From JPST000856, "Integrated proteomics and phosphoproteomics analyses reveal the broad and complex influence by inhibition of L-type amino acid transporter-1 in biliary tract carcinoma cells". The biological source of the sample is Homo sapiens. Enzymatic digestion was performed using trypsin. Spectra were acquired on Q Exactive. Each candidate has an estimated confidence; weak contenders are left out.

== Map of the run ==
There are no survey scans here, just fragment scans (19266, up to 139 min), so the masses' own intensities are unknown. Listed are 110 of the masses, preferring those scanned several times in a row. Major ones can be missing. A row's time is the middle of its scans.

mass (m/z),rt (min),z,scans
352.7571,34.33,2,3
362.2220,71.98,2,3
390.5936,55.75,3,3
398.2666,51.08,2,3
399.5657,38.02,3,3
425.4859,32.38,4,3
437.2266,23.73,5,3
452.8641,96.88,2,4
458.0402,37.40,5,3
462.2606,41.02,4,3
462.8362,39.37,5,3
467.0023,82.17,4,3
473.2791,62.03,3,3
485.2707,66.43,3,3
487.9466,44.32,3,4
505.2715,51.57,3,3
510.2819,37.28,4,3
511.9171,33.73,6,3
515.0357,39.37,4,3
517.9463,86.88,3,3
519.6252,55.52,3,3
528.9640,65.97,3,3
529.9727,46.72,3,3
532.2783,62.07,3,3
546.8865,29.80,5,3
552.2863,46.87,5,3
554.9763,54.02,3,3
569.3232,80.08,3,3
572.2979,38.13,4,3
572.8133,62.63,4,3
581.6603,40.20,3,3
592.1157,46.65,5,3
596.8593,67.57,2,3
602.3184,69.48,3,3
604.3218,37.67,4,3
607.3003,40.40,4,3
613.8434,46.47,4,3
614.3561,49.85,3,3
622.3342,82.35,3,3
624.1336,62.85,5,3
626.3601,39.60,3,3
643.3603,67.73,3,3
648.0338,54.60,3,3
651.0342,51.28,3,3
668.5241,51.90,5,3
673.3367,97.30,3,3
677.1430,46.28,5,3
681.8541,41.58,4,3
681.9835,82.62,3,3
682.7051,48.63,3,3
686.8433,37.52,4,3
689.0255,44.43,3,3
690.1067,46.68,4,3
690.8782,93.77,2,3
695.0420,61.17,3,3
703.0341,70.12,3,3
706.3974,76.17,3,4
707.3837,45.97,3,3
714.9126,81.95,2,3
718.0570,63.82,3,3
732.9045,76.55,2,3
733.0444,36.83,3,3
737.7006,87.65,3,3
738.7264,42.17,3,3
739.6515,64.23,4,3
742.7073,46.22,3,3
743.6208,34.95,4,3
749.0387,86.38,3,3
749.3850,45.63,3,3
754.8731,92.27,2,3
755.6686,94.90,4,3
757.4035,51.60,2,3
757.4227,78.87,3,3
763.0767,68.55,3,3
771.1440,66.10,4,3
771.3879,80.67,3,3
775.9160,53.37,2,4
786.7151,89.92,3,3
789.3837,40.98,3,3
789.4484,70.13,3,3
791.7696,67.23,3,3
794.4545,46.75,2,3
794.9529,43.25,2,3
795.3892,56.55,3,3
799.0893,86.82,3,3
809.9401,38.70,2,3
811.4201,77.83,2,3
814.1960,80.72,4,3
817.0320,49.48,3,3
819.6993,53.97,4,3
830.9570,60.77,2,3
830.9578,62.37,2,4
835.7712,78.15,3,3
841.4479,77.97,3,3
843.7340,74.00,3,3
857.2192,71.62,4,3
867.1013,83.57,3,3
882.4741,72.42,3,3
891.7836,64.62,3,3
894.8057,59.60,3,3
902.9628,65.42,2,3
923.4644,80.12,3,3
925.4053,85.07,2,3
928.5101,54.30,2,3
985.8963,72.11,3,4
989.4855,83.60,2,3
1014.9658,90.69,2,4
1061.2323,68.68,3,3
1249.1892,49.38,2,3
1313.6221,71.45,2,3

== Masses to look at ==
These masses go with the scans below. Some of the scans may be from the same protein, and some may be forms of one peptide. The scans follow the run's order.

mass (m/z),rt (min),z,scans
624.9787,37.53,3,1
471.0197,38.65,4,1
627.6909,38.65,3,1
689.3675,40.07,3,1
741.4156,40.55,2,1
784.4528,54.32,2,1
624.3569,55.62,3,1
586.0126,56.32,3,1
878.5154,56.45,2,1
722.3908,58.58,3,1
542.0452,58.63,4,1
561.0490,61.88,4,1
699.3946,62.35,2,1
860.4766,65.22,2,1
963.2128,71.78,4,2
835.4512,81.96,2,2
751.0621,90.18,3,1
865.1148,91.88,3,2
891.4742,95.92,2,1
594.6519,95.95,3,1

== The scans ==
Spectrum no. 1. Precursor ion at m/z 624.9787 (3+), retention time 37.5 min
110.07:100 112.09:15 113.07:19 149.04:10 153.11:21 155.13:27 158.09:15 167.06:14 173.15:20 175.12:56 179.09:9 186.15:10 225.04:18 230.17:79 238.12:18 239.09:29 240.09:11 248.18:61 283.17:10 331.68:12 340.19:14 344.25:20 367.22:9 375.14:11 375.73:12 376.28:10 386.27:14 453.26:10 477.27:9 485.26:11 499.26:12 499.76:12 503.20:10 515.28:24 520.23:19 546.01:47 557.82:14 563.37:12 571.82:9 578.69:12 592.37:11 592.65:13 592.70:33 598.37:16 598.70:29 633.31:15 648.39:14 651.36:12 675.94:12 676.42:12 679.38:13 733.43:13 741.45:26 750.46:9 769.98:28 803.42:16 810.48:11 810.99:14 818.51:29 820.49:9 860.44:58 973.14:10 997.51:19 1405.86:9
Labelled peaks: 110.07 is H immonium; 112.09 is R-17 immonium; 158.09 is y1-17; 175.12 is y1; 230.17 is tag ion; 340.19 is b4-98^2; 375.14 is y3-17; 386.27 is b1; 503.20 is y5-17; 515.28 is b8-98^2; 520.23 is y5; 571.82 is b9-98^2; 633.31 is y6; 679.38 is b4-98; 803.42 is y8; 860.44 is y9; 997.51 is y10
Sequences that fit:
- (+229.16)-RSHS(+79.97)VHGGLLGAGC(+57.02)R (likely)
- (+229.16)-RS(+79.97)HSVHGGLLGAGC(+57.02)R (unlikely)
The peaks do not settle the modification site.
From: Leucine-rich repeat and fibronectin type-III domain-containing protein 4 (LRFN4, Q6PJG9)

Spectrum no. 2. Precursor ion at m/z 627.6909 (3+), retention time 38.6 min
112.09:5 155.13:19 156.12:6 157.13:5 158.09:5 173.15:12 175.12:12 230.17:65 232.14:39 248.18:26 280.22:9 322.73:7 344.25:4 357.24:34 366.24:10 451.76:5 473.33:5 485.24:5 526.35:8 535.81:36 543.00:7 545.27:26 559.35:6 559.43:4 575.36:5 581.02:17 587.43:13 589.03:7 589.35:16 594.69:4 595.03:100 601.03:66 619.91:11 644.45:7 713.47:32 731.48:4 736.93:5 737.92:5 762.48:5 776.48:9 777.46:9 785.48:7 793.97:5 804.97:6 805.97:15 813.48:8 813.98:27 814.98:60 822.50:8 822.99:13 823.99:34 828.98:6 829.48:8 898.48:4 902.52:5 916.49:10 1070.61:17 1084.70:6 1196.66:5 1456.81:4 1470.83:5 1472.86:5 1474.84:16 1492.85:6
Labelled peaks: 112.09 is R-17 immonium; 158.09 is y1-17; 175.12 is y1; 230.17 is tag ion; 232.14 is y2; 322.73 is b2^2; 357.24 is b3-98^2; 451.76 is y6^2; 526.35 is internal PAK(+229.16); 535.81 is y8^2; 545.27 is y5; 559.43 is a1; 587.43 is b1; 595.03 is precursor-98^3; 619.91 is b6-98^2; 644.45 is b2; 713.47 is b3-98; 776.48 is b9-98^2; 902.52 is y6; 1070.61 is y8; 1196.66 is y10-98
Sequences that fit:
- (+229.16)-K(+229.16)GS(+79.97)PAK(+229.16)PSEGR (confident)
From: Isoform 2 of NADH dehydrogenase [ubiquinone] flavoprotein 3, mitochondrial (NDUFV3, P56181-2)

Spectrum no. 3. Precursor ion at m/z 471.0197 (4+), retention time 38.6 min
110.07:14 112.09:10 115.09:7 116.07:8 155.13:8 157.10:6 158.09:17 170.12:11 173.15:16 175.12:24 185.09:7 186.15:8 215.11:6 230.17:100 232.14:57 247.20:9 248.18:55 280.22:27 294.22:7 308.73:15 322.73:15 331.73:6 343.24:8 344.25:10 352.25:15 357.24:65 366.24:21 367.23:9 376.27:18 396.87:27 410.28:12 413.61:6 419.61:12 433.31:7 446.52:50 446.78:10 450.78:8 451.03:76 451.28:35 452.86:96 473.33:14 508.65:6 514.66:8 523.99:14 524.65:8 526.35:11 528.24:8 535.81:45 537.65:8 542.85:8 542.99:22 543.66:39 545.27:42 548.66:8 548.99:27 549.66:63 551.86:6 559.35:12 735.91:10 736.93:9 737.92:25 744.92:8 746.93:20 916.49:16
Same neutral mass as scan 2, at another charge and at about the same time. The peaks in common include scan 2's b2^2, y1, y2, y5 and y8^2.
Labelled peaks: 112.09 is R-17 immonium; 158.09 is y1-17; 175.12 is y1; 215.11 is y2-17; 230.17 is tag ion; 232.14 is y2; 294.22 is b1^2; 322.73 is b2^2; 357.24 is b3-98^2; 446.52 is precursor-98^4; 446.78 is precursor-98^4+i; 526.35 is internal PAK(+229.16); 528.24 is y5-17; 535.81 is y8^2; 545.27 is y5
Sequences that fit:
- (+229.16)-K(+229.16)GS(+79.97)PAK(+229.16)PSEGR (confident)
From: Isoform 2 of NADH dehydrogenase [ubiquinone] flavoprotein 3, mitochondrial (NDUFV3, P56181-2)

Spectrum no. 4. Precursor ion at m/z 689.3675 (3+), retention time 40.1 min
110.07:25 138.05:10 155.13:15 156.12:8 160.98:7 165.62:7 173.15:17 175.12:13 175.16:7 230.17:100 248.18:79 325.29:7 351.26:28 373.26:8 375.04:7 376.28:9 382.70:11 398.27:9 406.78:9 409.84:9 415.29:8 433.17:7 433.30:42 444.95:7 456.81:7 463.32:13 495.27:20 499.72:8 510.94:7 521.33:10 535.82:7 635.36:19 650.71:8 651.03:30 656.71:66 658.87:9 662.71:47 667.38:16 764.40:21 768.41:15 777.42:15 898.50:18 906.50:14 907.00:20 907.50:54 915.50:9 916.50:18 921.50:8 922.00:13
Labelled peaks: 230.17 is tag ion; 376.28 is y1; 382.70 is y5^2; 406.78 is b3-98^2; 433.30 is y2; 521.33 is b5-98^2; 635.36 is y4; 656.71 is precursor-98^3; 667.38 is b7-98^2; 764.40 is y5; 768.41 is b9-98^2
Sequences that fit:
- (+229.16)-K(+229.16)RS(+79.97)QTYESDGK(+229.16) (probable)
- (+229.16)-K(+229.16)RSQT(+79.97)YESDGK(+229.16) (unlikely)
The peaks do not settle the modification site.
From: Disintegrin and metalloproteinase domain-containing protein 9 (ADAM9, Q13443)

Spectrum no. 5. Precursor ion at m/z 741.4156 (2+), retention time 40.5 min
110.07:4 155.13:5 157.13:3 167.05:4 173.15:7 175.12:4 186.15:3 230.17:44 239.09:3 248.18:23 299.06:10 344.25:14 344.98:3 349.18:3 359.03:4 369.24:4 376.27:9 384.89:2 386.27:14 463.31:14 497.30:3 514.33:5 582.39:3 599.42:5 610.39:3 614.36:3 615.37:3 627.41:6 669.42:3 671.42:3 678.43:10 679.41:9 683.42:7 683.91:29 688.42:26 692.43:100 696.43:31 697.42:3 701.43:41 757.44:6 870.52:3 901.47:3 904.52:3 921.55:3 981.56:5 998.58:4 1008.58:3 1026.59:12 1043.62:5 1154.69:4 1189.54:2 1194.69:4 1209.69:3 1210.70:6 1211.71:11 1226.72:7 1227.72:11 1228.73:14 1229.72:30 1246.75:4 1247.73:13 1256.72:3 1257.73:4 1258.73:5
Labelled peaks: 230.17 is tag ion; 376.27 is y1; 386.27 is b1; 463.31 is y2; 497.30 is b2-17; 514.33 is b2; 599.42 is a3; 610.39 is b3-17; 627.41 is b3; 688.42 is y4; 692.43 is precursor-98^2; 696.43 is b4-98; 757.44 is y5-98; 870.52 is y6-98; 921.55 is b6-98; 998.58 is y7-98; 1008.58 is b7-98
Sequences that fit:
- (+229.16)-RQLS(+79.97)PQSK(+229.16) (confident)
From: Zinc finger CCCH domain-containing protein 18 (ZC3H18, Q86VM9)

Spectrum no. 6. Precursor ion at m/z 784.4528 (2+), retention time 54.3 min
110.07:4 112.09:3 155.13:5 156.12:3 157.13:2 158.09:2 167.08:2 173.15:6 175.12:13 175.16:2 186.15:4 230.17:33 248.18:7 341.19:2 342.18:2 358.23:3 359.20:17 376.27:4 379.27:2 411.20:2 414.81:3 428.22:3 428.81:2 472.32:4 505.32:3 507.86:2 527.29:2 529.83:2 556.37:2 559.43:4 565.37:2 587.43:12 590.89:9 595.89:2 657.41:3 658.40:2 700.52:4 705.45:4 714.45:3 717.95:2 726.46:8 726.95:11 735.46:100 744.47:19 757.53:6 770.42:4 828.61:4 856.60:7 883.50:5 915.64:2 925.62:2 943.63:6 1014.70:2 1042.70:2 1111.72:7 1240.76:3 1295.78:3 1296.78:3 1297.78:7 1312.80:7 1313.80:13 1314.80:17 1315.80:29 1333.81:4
Labelled peaks: 112.09 is R-17 immonium; 158.09 is y1-17; 175.12 is y1; 230.17 is tag ion; 341.19 is y3-18; 342.18 is y3-17; 359.20 is y3; 428.22 is y4-98; 472.32 is b5^2; 527.29 is y5-98; 556.37 is b7-98^2; 559.43 is a1; 587.43 is b1; 700.52 is b2; 735.46 is precursor-98^2; 757.53 is b3; 770.42 is y8-98; 828.61 is a4; 856.60 is b4; 883.50 is y9-98; 915.64 is a5; 925.62 is b5-18; 943.63 is b5; 1014.70 is a6; 1042.70 is b6; 1111.72 is b7-98
Sequences that fit:
- (+229.16)-K(+229.16)LGVSVS(+79.97)PSR (confident)
From: Zinc finger CCCH domain-containing protein 18 (ZC3H18, Q86VM9)

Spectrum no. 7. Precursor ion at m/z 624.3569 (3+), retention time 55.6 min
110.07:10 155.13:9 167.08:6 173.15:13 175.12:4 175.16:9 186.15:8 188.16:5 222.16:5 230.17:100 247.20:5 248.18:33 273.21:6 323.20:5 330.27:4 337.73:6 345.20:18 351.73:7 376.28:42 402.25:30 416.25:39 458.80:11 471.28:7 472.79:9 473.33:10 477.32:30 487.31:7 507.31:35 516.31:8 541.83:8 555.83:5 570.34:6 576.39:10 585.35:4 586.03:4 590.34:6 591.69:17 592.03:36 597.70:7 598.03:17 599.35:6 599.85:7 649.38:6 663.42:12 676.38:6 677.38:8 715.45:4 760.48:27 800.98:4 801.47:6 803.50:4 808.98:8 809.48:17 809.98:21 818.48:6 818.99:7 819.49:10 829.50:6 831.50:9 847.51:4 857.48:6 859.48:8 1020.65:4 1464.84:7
Labelled peaks: 230.17 is tag ion; 345.20 is b1; 351.73 is b2^2; 376.28 is y1; 416.25 is b3^2; 472.79 is b4^2; 477.32 is y2; 507.31 is b5-98^2; 555.83 is b6-98^2; 576.39 is y3; 591.69 is precursor-98^3; 599.35 is b7-98^2; 599.85 is b7-98^2+i; 663.42 is y4; 760.48 is y5; 803.50 is a3; 829.50 is y6-98; 831.50 is b3
Sequences that fit:
- (+229.16)-DK(+229.16)EIS(+79.97)PSVTK(+229.16) (confident)
From: RING1 and YY1-binding protein (RYBP, Q8N488)

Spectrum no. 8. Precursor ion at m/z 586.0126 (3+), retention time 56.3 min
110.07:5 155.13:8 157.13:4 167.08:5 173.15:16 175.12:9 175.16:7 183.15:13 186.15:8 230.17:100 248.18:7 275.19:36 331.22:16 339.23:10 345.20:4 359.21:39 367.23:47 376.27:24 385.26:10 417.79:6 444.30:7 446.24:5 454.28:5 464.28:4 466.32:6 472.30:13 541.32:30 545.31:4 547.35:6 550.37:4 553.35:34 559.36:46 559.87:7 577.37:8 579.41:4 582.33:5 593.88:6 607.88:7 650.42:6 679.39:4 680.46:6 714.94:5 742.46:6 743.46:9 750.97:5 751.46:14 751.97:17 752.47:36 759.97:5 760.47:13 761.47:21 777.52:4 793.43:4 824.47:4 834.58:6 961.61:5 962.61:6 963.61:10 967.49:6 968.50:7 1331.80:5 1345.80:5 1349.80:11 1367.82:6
Labelled peaks: 230.17 is tag ion; 331.22 is a1; 359.21 is b1; 376.27 is y1; 417.79 is y3^2; 444.30 is a2; 472.30 is b2; 541.32 is b3-98; 550.37 is y6-18^2; 553.35 is precursor-98^3; 593.88 is y7-98^2; 650.42 is y8-98^2; 742.46 is internal PSVTK(+229.16); 824.47 is b6-98; 834.58 is y3
Sequences that fit:
- (+229.16)-EIS(+79.97)PSVTK(+229.16)K(+229.16) (probable)
From: RING1 and YY1-binding protein (RYBP, Q8N488)

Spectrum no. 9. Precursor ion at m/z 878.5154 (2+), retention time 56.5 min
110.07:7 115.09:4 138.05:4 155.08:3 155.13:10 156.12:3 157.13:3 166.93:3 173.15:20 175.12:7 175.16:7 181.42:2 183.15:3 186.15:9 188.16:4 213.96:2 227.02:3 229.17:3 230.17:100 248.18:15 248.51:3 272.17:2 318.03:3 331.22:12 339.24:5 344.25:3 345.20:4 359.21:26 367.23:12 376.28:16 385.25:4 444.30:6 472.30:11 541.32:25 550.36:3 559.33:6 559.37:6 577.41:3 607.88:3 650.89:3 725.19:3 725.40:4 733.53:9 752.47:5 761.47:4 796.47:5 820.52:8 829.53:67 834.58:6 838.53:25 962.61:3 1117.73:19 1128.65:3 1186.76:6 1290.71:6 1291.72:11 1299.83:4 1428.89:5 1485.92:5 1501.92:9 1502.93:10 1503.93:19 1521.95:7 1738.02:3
Same neutral mass as scan 8, at another charge and at about the same time. Recurring here: that scan's b1, b2, y1 and y3.
Labelled peaks: 230.17 is tag ion; 331.22 is a1; 359.21 is b1; 376.28 is y1; 444.30 is a2; 472.30 is b2; 541.32 is b3-98; 550.36 is y6-18^2; 559.37 is y6^2; 725.40 is b5-98; 733.53 is y2; 829.53 is precursor-98^2; 834.58 is y3; 1117.73 is y6; 1186.76 is y7-98
Sequences that fit:
- (+229.16)-EIS(+79.97)PSVTK(+229.16)K(+229.16) (probable)
From: RING1 and YY1-binding protein (RYBP, Q8N488)

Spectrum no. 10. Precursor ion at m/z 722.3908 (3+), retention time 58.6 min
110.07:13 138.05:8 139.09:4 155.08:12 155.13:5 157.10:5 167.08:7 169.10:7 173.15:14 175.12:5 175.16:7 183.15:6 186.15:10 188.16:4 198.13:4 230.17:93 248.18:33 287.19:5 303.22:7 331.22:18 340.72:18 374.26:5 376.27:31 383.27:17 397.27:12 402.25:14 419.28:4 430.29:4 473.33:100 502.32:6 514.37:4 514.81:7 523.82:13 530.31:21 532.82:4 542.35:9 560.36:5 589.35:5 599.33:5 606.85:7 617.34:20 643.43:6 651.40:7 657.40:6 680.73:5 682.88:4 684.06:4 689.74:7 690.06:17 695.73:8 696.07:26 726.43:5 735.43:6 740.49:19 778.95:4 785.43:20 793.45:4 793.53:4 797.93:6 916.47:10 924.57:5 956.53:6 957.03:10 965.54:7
Labelled peaks: 230.17 is tag ion; 303.22 is a1; 331.22 is b1; 374.26 is a2; 376.27 is y1; 402.25 is b2; 473.33 is y2; 502.32 is a3; 530.31 is b3; 542.35 is y3-18; 560.36 is y3; 589.35 is a4; 599.33 is b4-18; 617.34 is b4; 689.74 is precursor-98^3; 690.06 is precursor-98^3+i; 785.43 is b6; 797.93 is b14-98^2; 916.47 is b7
Sequences that fit:
- (+229.16)-TAQSPAMVGS(+79.97)PIRSPK(+229.16) (likely)
- (+229.16)-TAQSPAMVGSPIRS(+79.97)PK(+229.16) (unlikely)
The peaks do not settle the modification site.
From: Transcription initiation factor TFIID subunit 3 (TAF3, Q5VWG9)

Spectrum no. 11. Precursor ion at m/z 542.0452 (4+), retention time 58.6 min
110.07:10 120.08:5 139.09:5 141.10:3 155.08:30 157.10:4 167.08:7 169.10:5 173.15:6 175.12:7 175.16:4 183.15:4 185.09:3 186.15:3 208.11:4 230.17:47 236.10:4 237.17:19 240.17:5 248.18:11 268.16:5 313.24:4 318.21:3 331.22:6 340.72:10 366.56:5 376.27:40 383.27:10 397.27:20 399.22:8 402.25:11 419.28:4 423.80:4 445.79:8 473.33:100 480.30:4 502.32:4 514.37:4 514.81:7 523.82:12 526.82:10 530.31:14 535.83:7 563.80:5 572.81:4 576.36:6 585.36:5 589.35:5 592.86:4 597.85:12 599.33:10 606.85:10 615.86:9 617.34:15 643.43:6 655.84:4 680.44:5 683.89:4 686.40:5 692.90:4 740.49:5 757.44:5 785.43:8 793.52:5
Labelled peaks: 230.17 is tag ion; 237.17 is y2^2; 331.22 is b1; 376.27 is y1; 402.25 is b2; 473.33 is y2; 502.32 is a3; 526.82 is y8-98^2; 530.31 is b3; 576.36 is y9-98^2; 589.35 is a4; 599.33 is b4-18; 617.34 is b4; 757.44 is a6; 785.43 is b6
Sequences that fit:
- (+229.16)-TAQSPAMVGSPIRS(+79.97)PK(+229.16) (likely)
- (+229.16)-TAQSPAMVGS(+79.97)PIRSPK(+229.16) (unlikely)
The peaks do not settle the modification site.
From: Transcription initiation factor TFIID subunit 3 (TAF3, Q5VWG9)

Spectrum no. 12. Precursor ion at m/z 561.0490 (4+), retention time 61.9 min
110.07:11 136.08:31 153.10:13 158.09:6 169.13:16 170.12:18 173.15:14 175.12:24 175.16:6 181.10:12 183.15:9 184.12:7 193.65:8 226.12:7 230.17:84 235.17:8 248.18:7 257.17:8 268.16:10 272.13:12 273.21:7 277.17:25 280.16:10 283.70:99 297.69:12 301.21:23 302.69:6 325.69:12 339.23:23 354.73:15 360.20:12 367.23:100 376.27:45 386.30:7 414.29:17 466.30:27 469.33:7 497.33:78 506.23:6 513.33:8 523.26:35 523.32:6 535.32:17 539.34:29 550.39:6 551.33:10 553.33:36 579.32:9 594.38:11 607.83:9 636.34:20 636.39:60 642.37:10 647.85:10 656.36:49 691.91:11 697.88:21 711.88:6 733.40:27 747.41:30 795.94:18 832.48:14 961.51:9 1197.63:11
Labelled peaks: 110.07 is H immonium; 136.08 is Y immonium; 158.09 is y1-17; 175.12 is y1; 184.12 is b1^2; 230.17 is tag ion; 268.16 is b3-18^2; 272.13 is y2-17; 277.17 is b3^2; 325.69 is b4^2; 339.23 is a1; 360.20 is y3; 367.23 is b1; 466.30 is b2; 506.23 is y4-17; 523.26 is y4; 535.32 is b3-18; 553.33 is b3; 579.32 is internal PPREV; 607.83 is y10^2; 647.85 is y11-17^2; 656.36 is y11^2; 697.88 is y12-98^2; 733.40 is y6; 747.41 is y13-98^2; 795.94 is y14-98^2; 961.51 is y8; 1197.63 is y10-17
Sequences that fit:
- (+229.16)-HVSPVT(+79.97)PPREVPIYANR (confident)
From: Disintegrin and metalloproteinase domain-containing protein 9 (ADAM9, Q13443)

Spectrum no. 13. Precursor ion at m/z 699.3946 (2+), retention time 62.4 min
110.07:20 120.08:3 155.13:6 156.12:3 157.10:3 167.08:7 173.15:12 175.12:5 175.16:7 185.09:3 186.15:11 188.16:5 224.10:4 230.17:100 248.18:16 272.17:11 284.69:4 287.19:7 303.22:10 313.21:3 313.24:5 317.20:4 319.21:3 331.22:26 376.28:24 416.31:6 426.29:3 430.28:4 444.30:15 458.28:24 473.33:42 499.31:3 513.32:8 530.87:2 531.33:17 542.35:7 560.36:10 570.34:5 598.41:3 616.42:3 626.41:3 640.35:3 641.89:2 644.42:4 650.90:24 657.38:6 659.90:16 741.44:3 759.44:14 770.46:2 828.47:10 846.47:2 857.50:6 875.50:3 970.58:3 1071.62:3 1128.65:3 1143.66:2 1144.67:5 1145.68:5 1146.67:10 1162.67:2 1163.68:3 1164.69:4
Labelled peaks: 230.17 is tag ion; 303.22 is a1; 331.22 is b1; 376.28 is y1; 416.31 is a2; 426.29 is b2-18; 444.30 is b2; 473.33 is y2; 513.32 is b3-18; 531.33 is b3; 542.35 is y3-98; 616.42 is a4; 626.41 is b4-18; 644.42 is b4
Sequences that fit:
- (+229.16)-TISINS(+79.97)PK(+229.16) (probable)
- (+229.16)-TIS(+79.97)INSPK(+229.16) (unlikely)
The peaks do not settle the modification site.
From: PHD and RING finger domain-containing protein 1 (PHRF1, Q9P1Y6)

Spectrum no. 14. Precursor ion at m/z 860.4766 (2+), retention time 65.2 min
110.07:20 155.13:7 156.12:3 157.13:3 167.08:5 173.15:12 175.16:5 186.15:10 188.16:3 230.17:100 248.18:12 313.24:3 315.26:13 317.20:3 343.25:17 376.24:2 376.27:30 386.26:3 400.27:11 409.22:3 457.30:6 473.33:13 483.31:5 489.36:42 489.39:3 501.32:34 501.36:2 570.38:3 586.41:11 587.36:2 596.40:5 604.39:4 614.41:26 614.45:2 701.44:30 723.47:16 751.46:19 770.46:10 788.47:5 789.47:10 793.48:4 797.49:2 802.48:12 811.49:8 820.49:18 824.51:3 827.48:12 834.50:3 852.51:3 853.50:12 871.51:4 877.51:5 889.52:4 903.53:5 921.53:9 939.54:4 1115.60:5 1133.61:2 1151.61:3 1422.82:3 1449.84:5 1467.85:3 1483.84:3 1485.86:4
Labelled peaks: 110.07 is H immonium; 230.17 is tag ion; 315.26 is a1; 343.25 is b1; 376.24 is b5^2; 376.27 is y1; 400.27 is b2; 409.22 is internal GTLH; 473.33 is a3; 483.31 is b3-18; 489.36 is y2; 501.32 is b3; 586.41 is a4; 587.36 is y3-17; 596.40 is b4-18; 604.39 is y3; 614.41 is b4; 701.44 is y4; 723.47 is a5; 751.46 is b5; 770.46 is y5-98; 811.49 is precursor-98^2; 824.51 is a6; 834.50 is b6-18; 852.51 is b6; 871.51 is y6-98; 921.53 is b7-98; 1133.61 is b9-98
Sequences that fit:
- (+229.16)-IGTLHTS(+79.97)PDLK(+229.16) (probable)
From: BLOC-2 complex member HPS5 (HPS5, Q9UPZ3)

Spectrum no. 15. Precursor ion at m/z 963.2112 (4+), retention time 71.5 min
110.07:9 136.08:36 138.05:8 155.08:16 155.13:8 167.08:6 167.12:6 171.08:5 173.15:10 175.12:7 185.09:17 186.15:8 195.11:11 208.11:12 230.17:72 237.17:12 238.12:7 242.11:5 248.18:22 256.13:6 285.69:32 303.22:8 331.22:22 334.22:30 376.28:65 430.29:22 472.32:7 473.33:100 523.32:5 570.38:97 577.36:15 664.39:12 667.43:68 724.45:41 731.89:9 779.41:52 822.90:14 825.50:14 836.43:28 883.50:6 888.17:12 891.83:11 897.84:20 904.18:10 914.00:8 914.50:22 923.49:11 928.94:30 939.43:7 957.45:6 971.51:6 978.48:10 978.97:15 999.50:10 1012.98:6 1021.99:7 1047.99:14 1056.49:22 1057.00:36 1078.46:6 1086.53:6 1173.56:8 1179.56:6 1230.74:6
Labelled peaks: 136.08 is Y immonium; 155.08 is internal GP; 167.08 is internal SP-18; 167.12 is internal PP-28; 185.09 is internal SP; 195.11 is internal PP; 230.17 is tag ion; 237.17 is y2^2; 238.12 is internal TGP-18; 256.13 is internal TGP; 285.69 is y3^2; 303.22 is a1; 331.22 is b1; 334.22 is y4^2; 376.28 is y1; 430.29 is b2; 473.33 is y2; 570.38 is y3; 577.36 is b3; 664.39 is b4; 667.43 is y4; 724.45 is y5; 779.41 is b5; 825.50 is y6; 836.43 is b6
Sequences that fit:
- (+229.16)-TVFSN(+0.98)GY(+79.97)SSPSMRPDVSSPPSSSSTATTGPPPK(+229.16) (probable)
From: Glucocorticoid receptor (NR3C1, P04150)

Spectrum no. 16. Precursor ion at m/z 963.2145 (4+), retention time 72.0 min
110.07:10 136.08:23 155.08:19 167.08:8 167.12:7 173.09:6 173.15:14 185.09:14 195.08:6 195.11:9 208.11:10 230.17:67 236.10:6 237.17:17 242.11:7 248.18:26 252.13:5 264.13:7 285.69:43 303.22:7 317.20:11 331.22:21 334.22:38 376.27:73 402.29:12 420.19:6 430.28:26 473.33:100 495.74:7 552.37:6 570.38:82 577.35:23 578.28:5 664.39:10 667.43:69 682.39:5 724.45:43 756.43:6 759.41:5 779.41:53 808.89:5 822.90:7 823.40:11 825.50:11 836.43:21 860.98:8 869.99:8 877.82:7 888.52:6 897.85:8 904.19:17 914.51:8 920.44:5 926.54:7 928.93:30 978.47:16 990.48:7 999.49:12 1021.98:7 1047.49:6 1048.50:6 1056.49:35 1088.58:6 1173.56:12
Same precursor as scan 15. A modification may sit on another residue here, which would move the fragments between the two sites. Recurring here: that scan's y2, y2^2, y3, y3^2, y4, y4^2, y5 and y6.
Labelled peaks: 136.08 is Y immonium; 155.08 is internal GP; 167.08 is internal SP-18; 167.12 is internal PP-28; 173.09 is internal AT; 185.09 is internal SP; 195.11 is internal PP; 230.17 is tag ion; 237.17 is y2^2; 252.13 is internal GPP; 285.69 is y3^2; 303.22 is a1; 331.22 is b1; 334.22 is y4^2; 376.27 is y1; 402.29 is a2; 430.28 is b2; 473.33 is y2; 552.37 is y3-18; 570.38 is y3; 577.35 is b3; 664.39 is b4; 667.43 is y4; 724.45 is y5; 779.41 is b5; 822.90 is b13^2; 823.40 is b13^2+i; 825.50 is y6; 836.43 is b6; 926.54 is y7; 928.93 is b15^2; 978.47 is b16^2; 999.49 is b7; 1021.98 is b17^2; 1056.49 is b18-18^2; 1173.56 is b9
Sequences that fit:
- (+229.16)-TVFSN(+0.98)GYSSPSMRPDVSSPPSSSST(+79.97)ATTGPPPK(+229.16) (probable)
From: Glucocorticoid receptor (NR3C1, P04150)

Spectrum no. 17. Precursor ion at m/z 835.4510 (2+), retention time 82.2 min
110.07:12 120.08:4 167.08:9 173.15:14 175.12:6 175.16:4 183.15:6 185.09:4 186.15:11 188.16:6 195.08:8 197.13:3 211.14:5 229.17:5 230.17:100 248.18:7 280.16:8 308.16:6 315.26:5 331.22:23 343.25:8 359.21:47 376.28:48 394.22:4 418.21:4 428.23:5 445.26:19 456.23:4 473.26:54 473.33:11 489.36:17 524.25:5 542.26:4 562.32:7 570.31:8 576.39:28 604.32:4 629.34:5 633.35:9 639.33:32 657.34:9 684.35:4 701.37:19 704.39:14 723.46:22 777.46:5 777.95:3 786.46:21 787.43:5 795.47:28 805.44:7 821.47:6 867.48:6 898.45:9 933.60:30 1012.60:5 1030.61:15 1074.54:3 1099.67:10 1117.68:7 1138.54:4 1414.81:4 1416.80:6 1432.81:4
Labelled peaks: 120.08 is F immonium; 183.15 is internal PL-28; 211.14 is internal PL; 230.17 is tag ion; 331.22 is a1; 359.21 is b1; 376.28 is y1; 445.26 is a2; 456.23 is b2-17; 473.26 is b2; 489.36 is y2; 570.31 is b3; 576.39 is y3; 639.33 is b4-98; 723.46 is y4; 786.46 is precursor-98^2; 933.60 is y6; 1099.67 is y8-98
Sequences that fit:
- (+229.16)-ENPS(+79.97)PLFSIK(+229.16) (confident)
From: PHD and RING finger domain-containing protein 1 (PHRF1, Q9P1Y6)

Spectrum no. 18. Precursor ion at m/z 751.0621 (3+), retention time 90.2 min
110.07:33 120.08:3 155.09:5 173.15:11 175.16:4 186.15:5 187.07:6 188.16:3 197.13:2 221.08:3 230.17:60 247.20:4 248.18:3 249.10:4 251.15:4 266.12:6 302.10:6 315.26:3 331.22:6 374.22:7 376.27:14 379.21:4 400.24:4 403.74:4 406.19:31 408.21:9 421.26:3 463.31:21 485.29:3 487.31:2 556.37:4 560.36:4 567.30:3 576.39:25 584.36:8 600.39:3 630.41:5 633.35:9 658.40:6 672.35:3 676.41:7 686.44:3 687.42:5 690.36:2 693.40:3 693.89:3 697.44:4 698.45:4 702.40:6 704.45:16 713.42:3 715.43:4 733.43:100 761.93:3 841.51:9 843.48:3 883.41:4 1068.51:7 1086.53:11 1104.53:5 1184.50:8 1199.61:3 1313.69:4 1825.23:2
Labelled peaks: 110.07 is H immonium; 230.17 is tag ion; 302.10 is internal GED; 331.22 is b1; 376.27 is y1; 379.21 is internal IHQ; 400.24 is b2-98; 421.26 is y5^2; 463.31 is y2; 576.39 is y3; 672.35 is b5-98; 686.44 is y4-18; 687.42 is y4-17; 704.45 is y4; 841.51 is y5; 883.41 is b6; 1086.53 is b9-98; 1184.50 is b9; 1199.61 is b10-98
Sequences that fit:
- (+229.16)-TS(+79.97)NTGLGEDIIHQLSK(+229.16) (likely)
- (+229.16)-TSNT(+79.97)GLGEDIIHQLSK(+229.16) (unlikely)
The peaks do not settle the modification site.
From: WD repeat-containing protein 75 (WDR75, Q8IWA0)

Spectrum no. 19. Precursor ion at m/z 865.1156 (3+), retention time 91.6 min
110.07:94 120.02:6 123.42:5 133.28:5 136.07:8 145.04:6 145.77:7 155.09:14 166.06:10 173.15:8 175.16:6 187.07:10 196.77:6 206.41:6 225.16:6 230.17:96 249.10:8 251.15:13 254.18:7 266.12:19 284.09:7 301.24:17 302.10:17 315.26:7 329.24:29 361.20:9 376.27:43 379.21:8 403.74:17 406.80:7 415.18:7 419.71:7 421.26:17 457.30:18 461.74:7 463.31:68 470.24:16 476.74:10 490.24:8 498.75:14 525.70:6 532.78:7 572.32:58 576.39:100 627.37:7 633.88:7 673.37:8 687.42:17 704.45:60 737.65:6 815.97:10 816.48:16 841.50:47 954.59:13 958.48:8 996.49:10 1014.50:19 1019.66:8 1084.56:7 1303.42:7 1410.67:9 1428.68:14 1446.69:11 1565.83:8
Labelled peaks: 110.07 is H immonium; 187.07 is internal GE; 230.17 is tag ion; 251.15 is internal IH; 266.12 is internal HQ; 284.09 is internal GED-18; 301.24 is a1; 302.10 is internal GED; 329.24 is b1; 376.27 is y1; 379.21 is internal IHQ; 415.18 is internal LGED; 421.26 is y5^2; 457.30 is b2; 463.31 is y2; 572.32 is b3; 576.39 is y3; 673.37 is b4; 687.42 is y4-17; 704.45 is y4; 841.50 is y5; 954.59 is y6; 1014.50 is b8-98; 1428.68 is b12-98
Sequences that fit:
- (+229.16)-VQDTS(+79.97)NTGLGEDIIHQLSK(+229.16) (likely)
- (+229.16)-VQDTSNT(+79.97)GLGEDIIHQLSK(+229.16) (unlikely)
The peaks do not settle the modification site.
From: WD repeat-containing protein 75 (WDR75, Q8IWA0)

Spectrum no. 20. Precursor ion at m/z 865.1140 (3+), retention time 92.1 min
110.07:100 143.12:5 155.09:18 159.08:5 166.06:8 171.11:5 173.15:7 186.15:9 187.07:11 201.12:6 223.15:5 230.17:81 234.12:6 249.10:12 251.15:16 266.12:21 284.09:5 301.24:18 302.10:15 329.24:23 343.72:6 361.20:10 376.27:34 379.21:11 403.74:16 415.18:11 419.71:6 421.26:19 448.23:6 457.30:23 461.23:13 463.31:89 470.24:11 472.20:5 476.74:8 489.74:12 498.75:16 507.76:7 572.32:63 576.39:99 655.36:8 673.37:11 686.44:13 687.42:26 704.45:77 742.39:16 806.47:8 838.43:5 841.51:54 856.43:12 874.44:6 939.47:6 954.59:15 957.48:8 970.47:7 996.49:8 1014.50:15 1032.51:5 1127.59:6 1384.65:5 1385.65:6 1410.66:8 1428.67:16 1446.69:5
Labelled peaks: 110.07 is H immonium; 143.12 is internal GL-28; 159.08 is internal GE-28; 171.11 is internal GL; 187.07 is internal GE; 201.12 is internal LS; 223.15 is y2-18^2; 230.17 is tag ion; 251.15 is internal IH; 266.12 is internal HQ; 284.09 is internal GED-18; 301.24 is a1; 302.10 is internal GED; 329.24 is b1; 343.72 is y4-18^2; 376.27 is y1; 379.21 is internal IHQ; 415.18 is internal LGED; 421.26 is y5^2; 457.30 is b2; 463.31 is y2; 572.32 is b3; 576.39 is y3; 655.36 is b4-18; 673.37 is b4; 686.44 is y4-18; 687.42 is y4-17; 704.45 is y4; 742.39 is b5-18; 841.51 is y5; 856.43 is b6-18; 874.44 is b6; 954.59 is y6; 957.48 is b7-98; 1014.50 is b8-98; 1127.59 is b9-98; 1428.67 is b12-98
Sequences that fit:
- (+229.16)-VQDTSNT(+79.97)GLGEDIIHQLSK(+229.16) (likely)
- (+229.16)-VQDTS(+79.97)NTGLGEDIIHQLSK(+229.16) (unlikely)
The peaks do not settle the modification site.
From: WD repeat-containing protein 75 (WDR75, Q8IWA0)

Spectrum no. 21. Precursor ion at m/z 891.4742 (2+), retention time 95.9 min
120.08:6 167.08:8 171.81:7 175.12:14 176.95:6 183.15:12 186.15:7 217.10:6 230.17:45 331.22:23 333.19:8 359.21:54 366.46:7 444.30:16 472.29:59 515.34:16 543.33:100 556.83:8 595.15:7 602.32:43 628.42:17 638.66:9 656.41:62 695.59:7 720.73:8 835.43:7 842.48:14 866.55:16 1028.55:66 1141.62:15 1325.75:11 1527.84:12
Labelled peaks: 120.08 is F immonium; 175.12 is y1; 230.17 is tag ion; 331.22 is a1; 333.19 is y3; 359.21 is b1; 444.30 is a2; 472.29 is b2; 515.34 is a3; 543.33 is b3; 602.32 is y6; 628.42 is a4; 656.41 is b4; 842.48 is precursor-98^2; 866.55 is b6; 1028.55 is y10-98; 1141.62 is y11-98; 1325.75 is y13-98
Sequences that fit:
- (+229.16)-ELALPLFS(+79.97)PATASR (confident)
From: Transcription initiation factor TFIID subunit 3 (TAF3, Q5VWG9)

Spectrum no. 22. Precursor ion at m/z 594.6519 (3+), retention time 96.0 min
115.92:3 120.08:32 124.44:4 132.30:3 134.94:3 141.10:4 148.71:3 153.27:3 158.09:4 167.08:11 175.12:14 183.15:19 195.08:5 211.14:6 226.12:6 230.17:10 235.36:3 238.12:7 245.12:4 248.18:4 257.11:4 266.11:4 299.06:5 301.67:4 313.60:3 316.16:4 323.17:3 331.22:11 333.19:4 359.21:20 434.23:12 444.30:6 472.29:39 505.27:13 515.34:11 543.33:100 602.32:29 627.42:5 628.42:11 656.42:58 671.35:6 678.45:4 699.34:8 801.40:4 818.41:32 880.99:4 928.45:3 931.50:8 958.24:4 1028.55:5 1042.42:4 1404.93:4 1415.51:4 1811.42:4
The same neutral mass as scan 21, at another charge and at about the same time. Shared peaks include that scan's b1, b2, b3, b4, y1, y3 and y6.
Labelled peaks: 120.08 is F immonium; 158.09 is y1-17; 175.12 is y1; 183.15 is internal LP-28; 211.14 is internal LP; 230.17 is tag ion; 245.12 is y2-17; 301.67 is y6^2; 316.16 is y3-17; 331.22 is a1; 333.19 is y3; 359.21 is b1; 434.23 is y4; 444.30 is a2; 472.29 is b2; 505.27 is y5; 515.34 is a3; 543.33 is b3; 602.32 is y6; 628.42 is a4; 656.42 is b4; 671.35 is y7-98; 818.41 is y8-98; 931.50 is y9-98; 1028.55 is y10-98
Sequences that fit:
- (+229.16)-ELALPLFS(+79.97)PATASR (confident)
From: Transcription initiation factor TFIID subunit 3 (TAF3, Q5VWG9)

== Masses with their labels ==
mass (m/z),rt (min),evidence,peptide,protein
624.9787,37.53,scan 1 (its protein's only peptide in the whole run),(+229.16)-RSHS(+79.97)VHGGLLGAGC(+57.02)R (site uncertain),LRFN4 (rests on one peptide)
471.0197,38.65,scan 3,(+229.16)-K(+229.16)GS(+79.97)PAK(+229.16)PSEGR,NDUFV3
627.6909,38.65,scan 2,(+229.16)-K(+229.16)GS(+79.97)PAK(+229.16)PSEGR,NDUFV3
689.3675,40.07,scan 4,(+229.16)-K(+229.16)RS(+79.97)QTYESDGK(+229.16) (site uncertain),ADAM9
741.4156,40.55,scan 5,(+229.16)-RQLS(+79.97)PQSK(+229.16),ZC3H18
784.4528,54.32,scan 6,(+229.16)-K(+229.16)LGVSVS(+79.97)PSR,ZC3H18
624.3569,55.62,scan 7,(+229.16)-DK(+229.16)EIS(+79.97)PSVTK(+229.16),RYBP
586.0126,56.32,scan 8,(+229.16)-EIS(+79.97)PSVTK(+229.16)K(+229.16),RYBP
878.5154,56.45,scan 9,(+229.16)-EIS(+79.97)PSVTK(+229.16)K(+229.16),RYBP
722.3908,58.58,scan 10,(+229.16)-TAQSPAMVGS(+79.97)PIRSPK(+229.16) (site uncertain),TAF3
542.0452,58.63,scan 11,(+229.16)-TAQSPAMVGSPIRS(+79.97)PK(+229.16) (site uncertain),TAF3
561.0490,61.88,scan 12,(+229.16)-HVSPVT(+79.97)PPREVPIYANR,ADAM9
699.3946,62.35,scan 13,(+229.16)-TISINS(+79.97)PK(+229.16) (site uncertain),PHRF1
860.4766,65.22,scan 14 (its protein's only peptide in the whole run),(+229.16)-IGTLHTS(+79.97)PDLK(+229.16),HPS5 (rests on one peptide)
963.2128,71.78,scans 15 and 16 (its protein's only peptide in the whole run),(+229.16)-TVFSN(+0.98)GYSSPSMRPDVSSPPSSSST(+79.97)ATTGPPPK(+229.16),NR3C1 (rests on one peptide)
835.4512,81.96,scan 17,(+229.16)-ENPS(+79.97)PLFSIK(+229.16),PHRF1
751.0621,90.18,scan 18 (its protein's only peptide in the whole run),(+229.16)-TS(+79.97)NTGLGEDIIHQLSK(+229.16) (site uncertain),WDR75 (rests on one peptide)
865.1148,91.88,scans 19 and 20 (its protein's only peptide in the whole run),(+229.16)-VQDTS(+79.97)NTGLGEDIIHQLSK(+229.16) (site uncertain),WDR75 (rests on one peptide)
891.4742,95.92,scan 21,(+229.16)-ELALPLFS(+79.97)PATASR,TAF3
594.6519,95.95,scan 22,(+229.16)-ELALPLFS(+79.97)PATASR,TAF3

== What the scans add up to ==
- Scans 4 and 12: 2 peptides of Disintegrin and metalloproteinase domain-containing protein 9 (ADAM9, Q13443). These scans cover residues 731-741 and 756-772 of its 819 residues.
- Scans 5 and 6: 2 peptides of Zinc finger CCCH domain-containing protein 18 (ZC3H18, Q86VM9). These scans cover residues 528-537 and 890-897 of its 953 residues.
- Scans 7, 8 and 9: 2 peptides of RING1 and YY1-binding protein (RYBP, Q8N488). These scans cover residues 95-105 of its 228 residues.
- Scans 10, 11, 21 and 22: 2 peptides of Transcription initiation factor TFIID subunit 3 (TAF3, Q5VWG9). These scans cover residues 288-303 and 660-673 of its 929 residues.
- Scans 13 and 17: 2 peptides of PHD and RING finger domain-containing protein 1 (PHRF1, Q9P1Y6). These scans cover residues 811-820 and 862-869 of its 1649 residues.
- Scans 18, 19 and 20: 2 peptides of WD repeat-containing protein 75 (WDR75, Q8IWA0). These scans cover residues 792-810 of its 830 residues.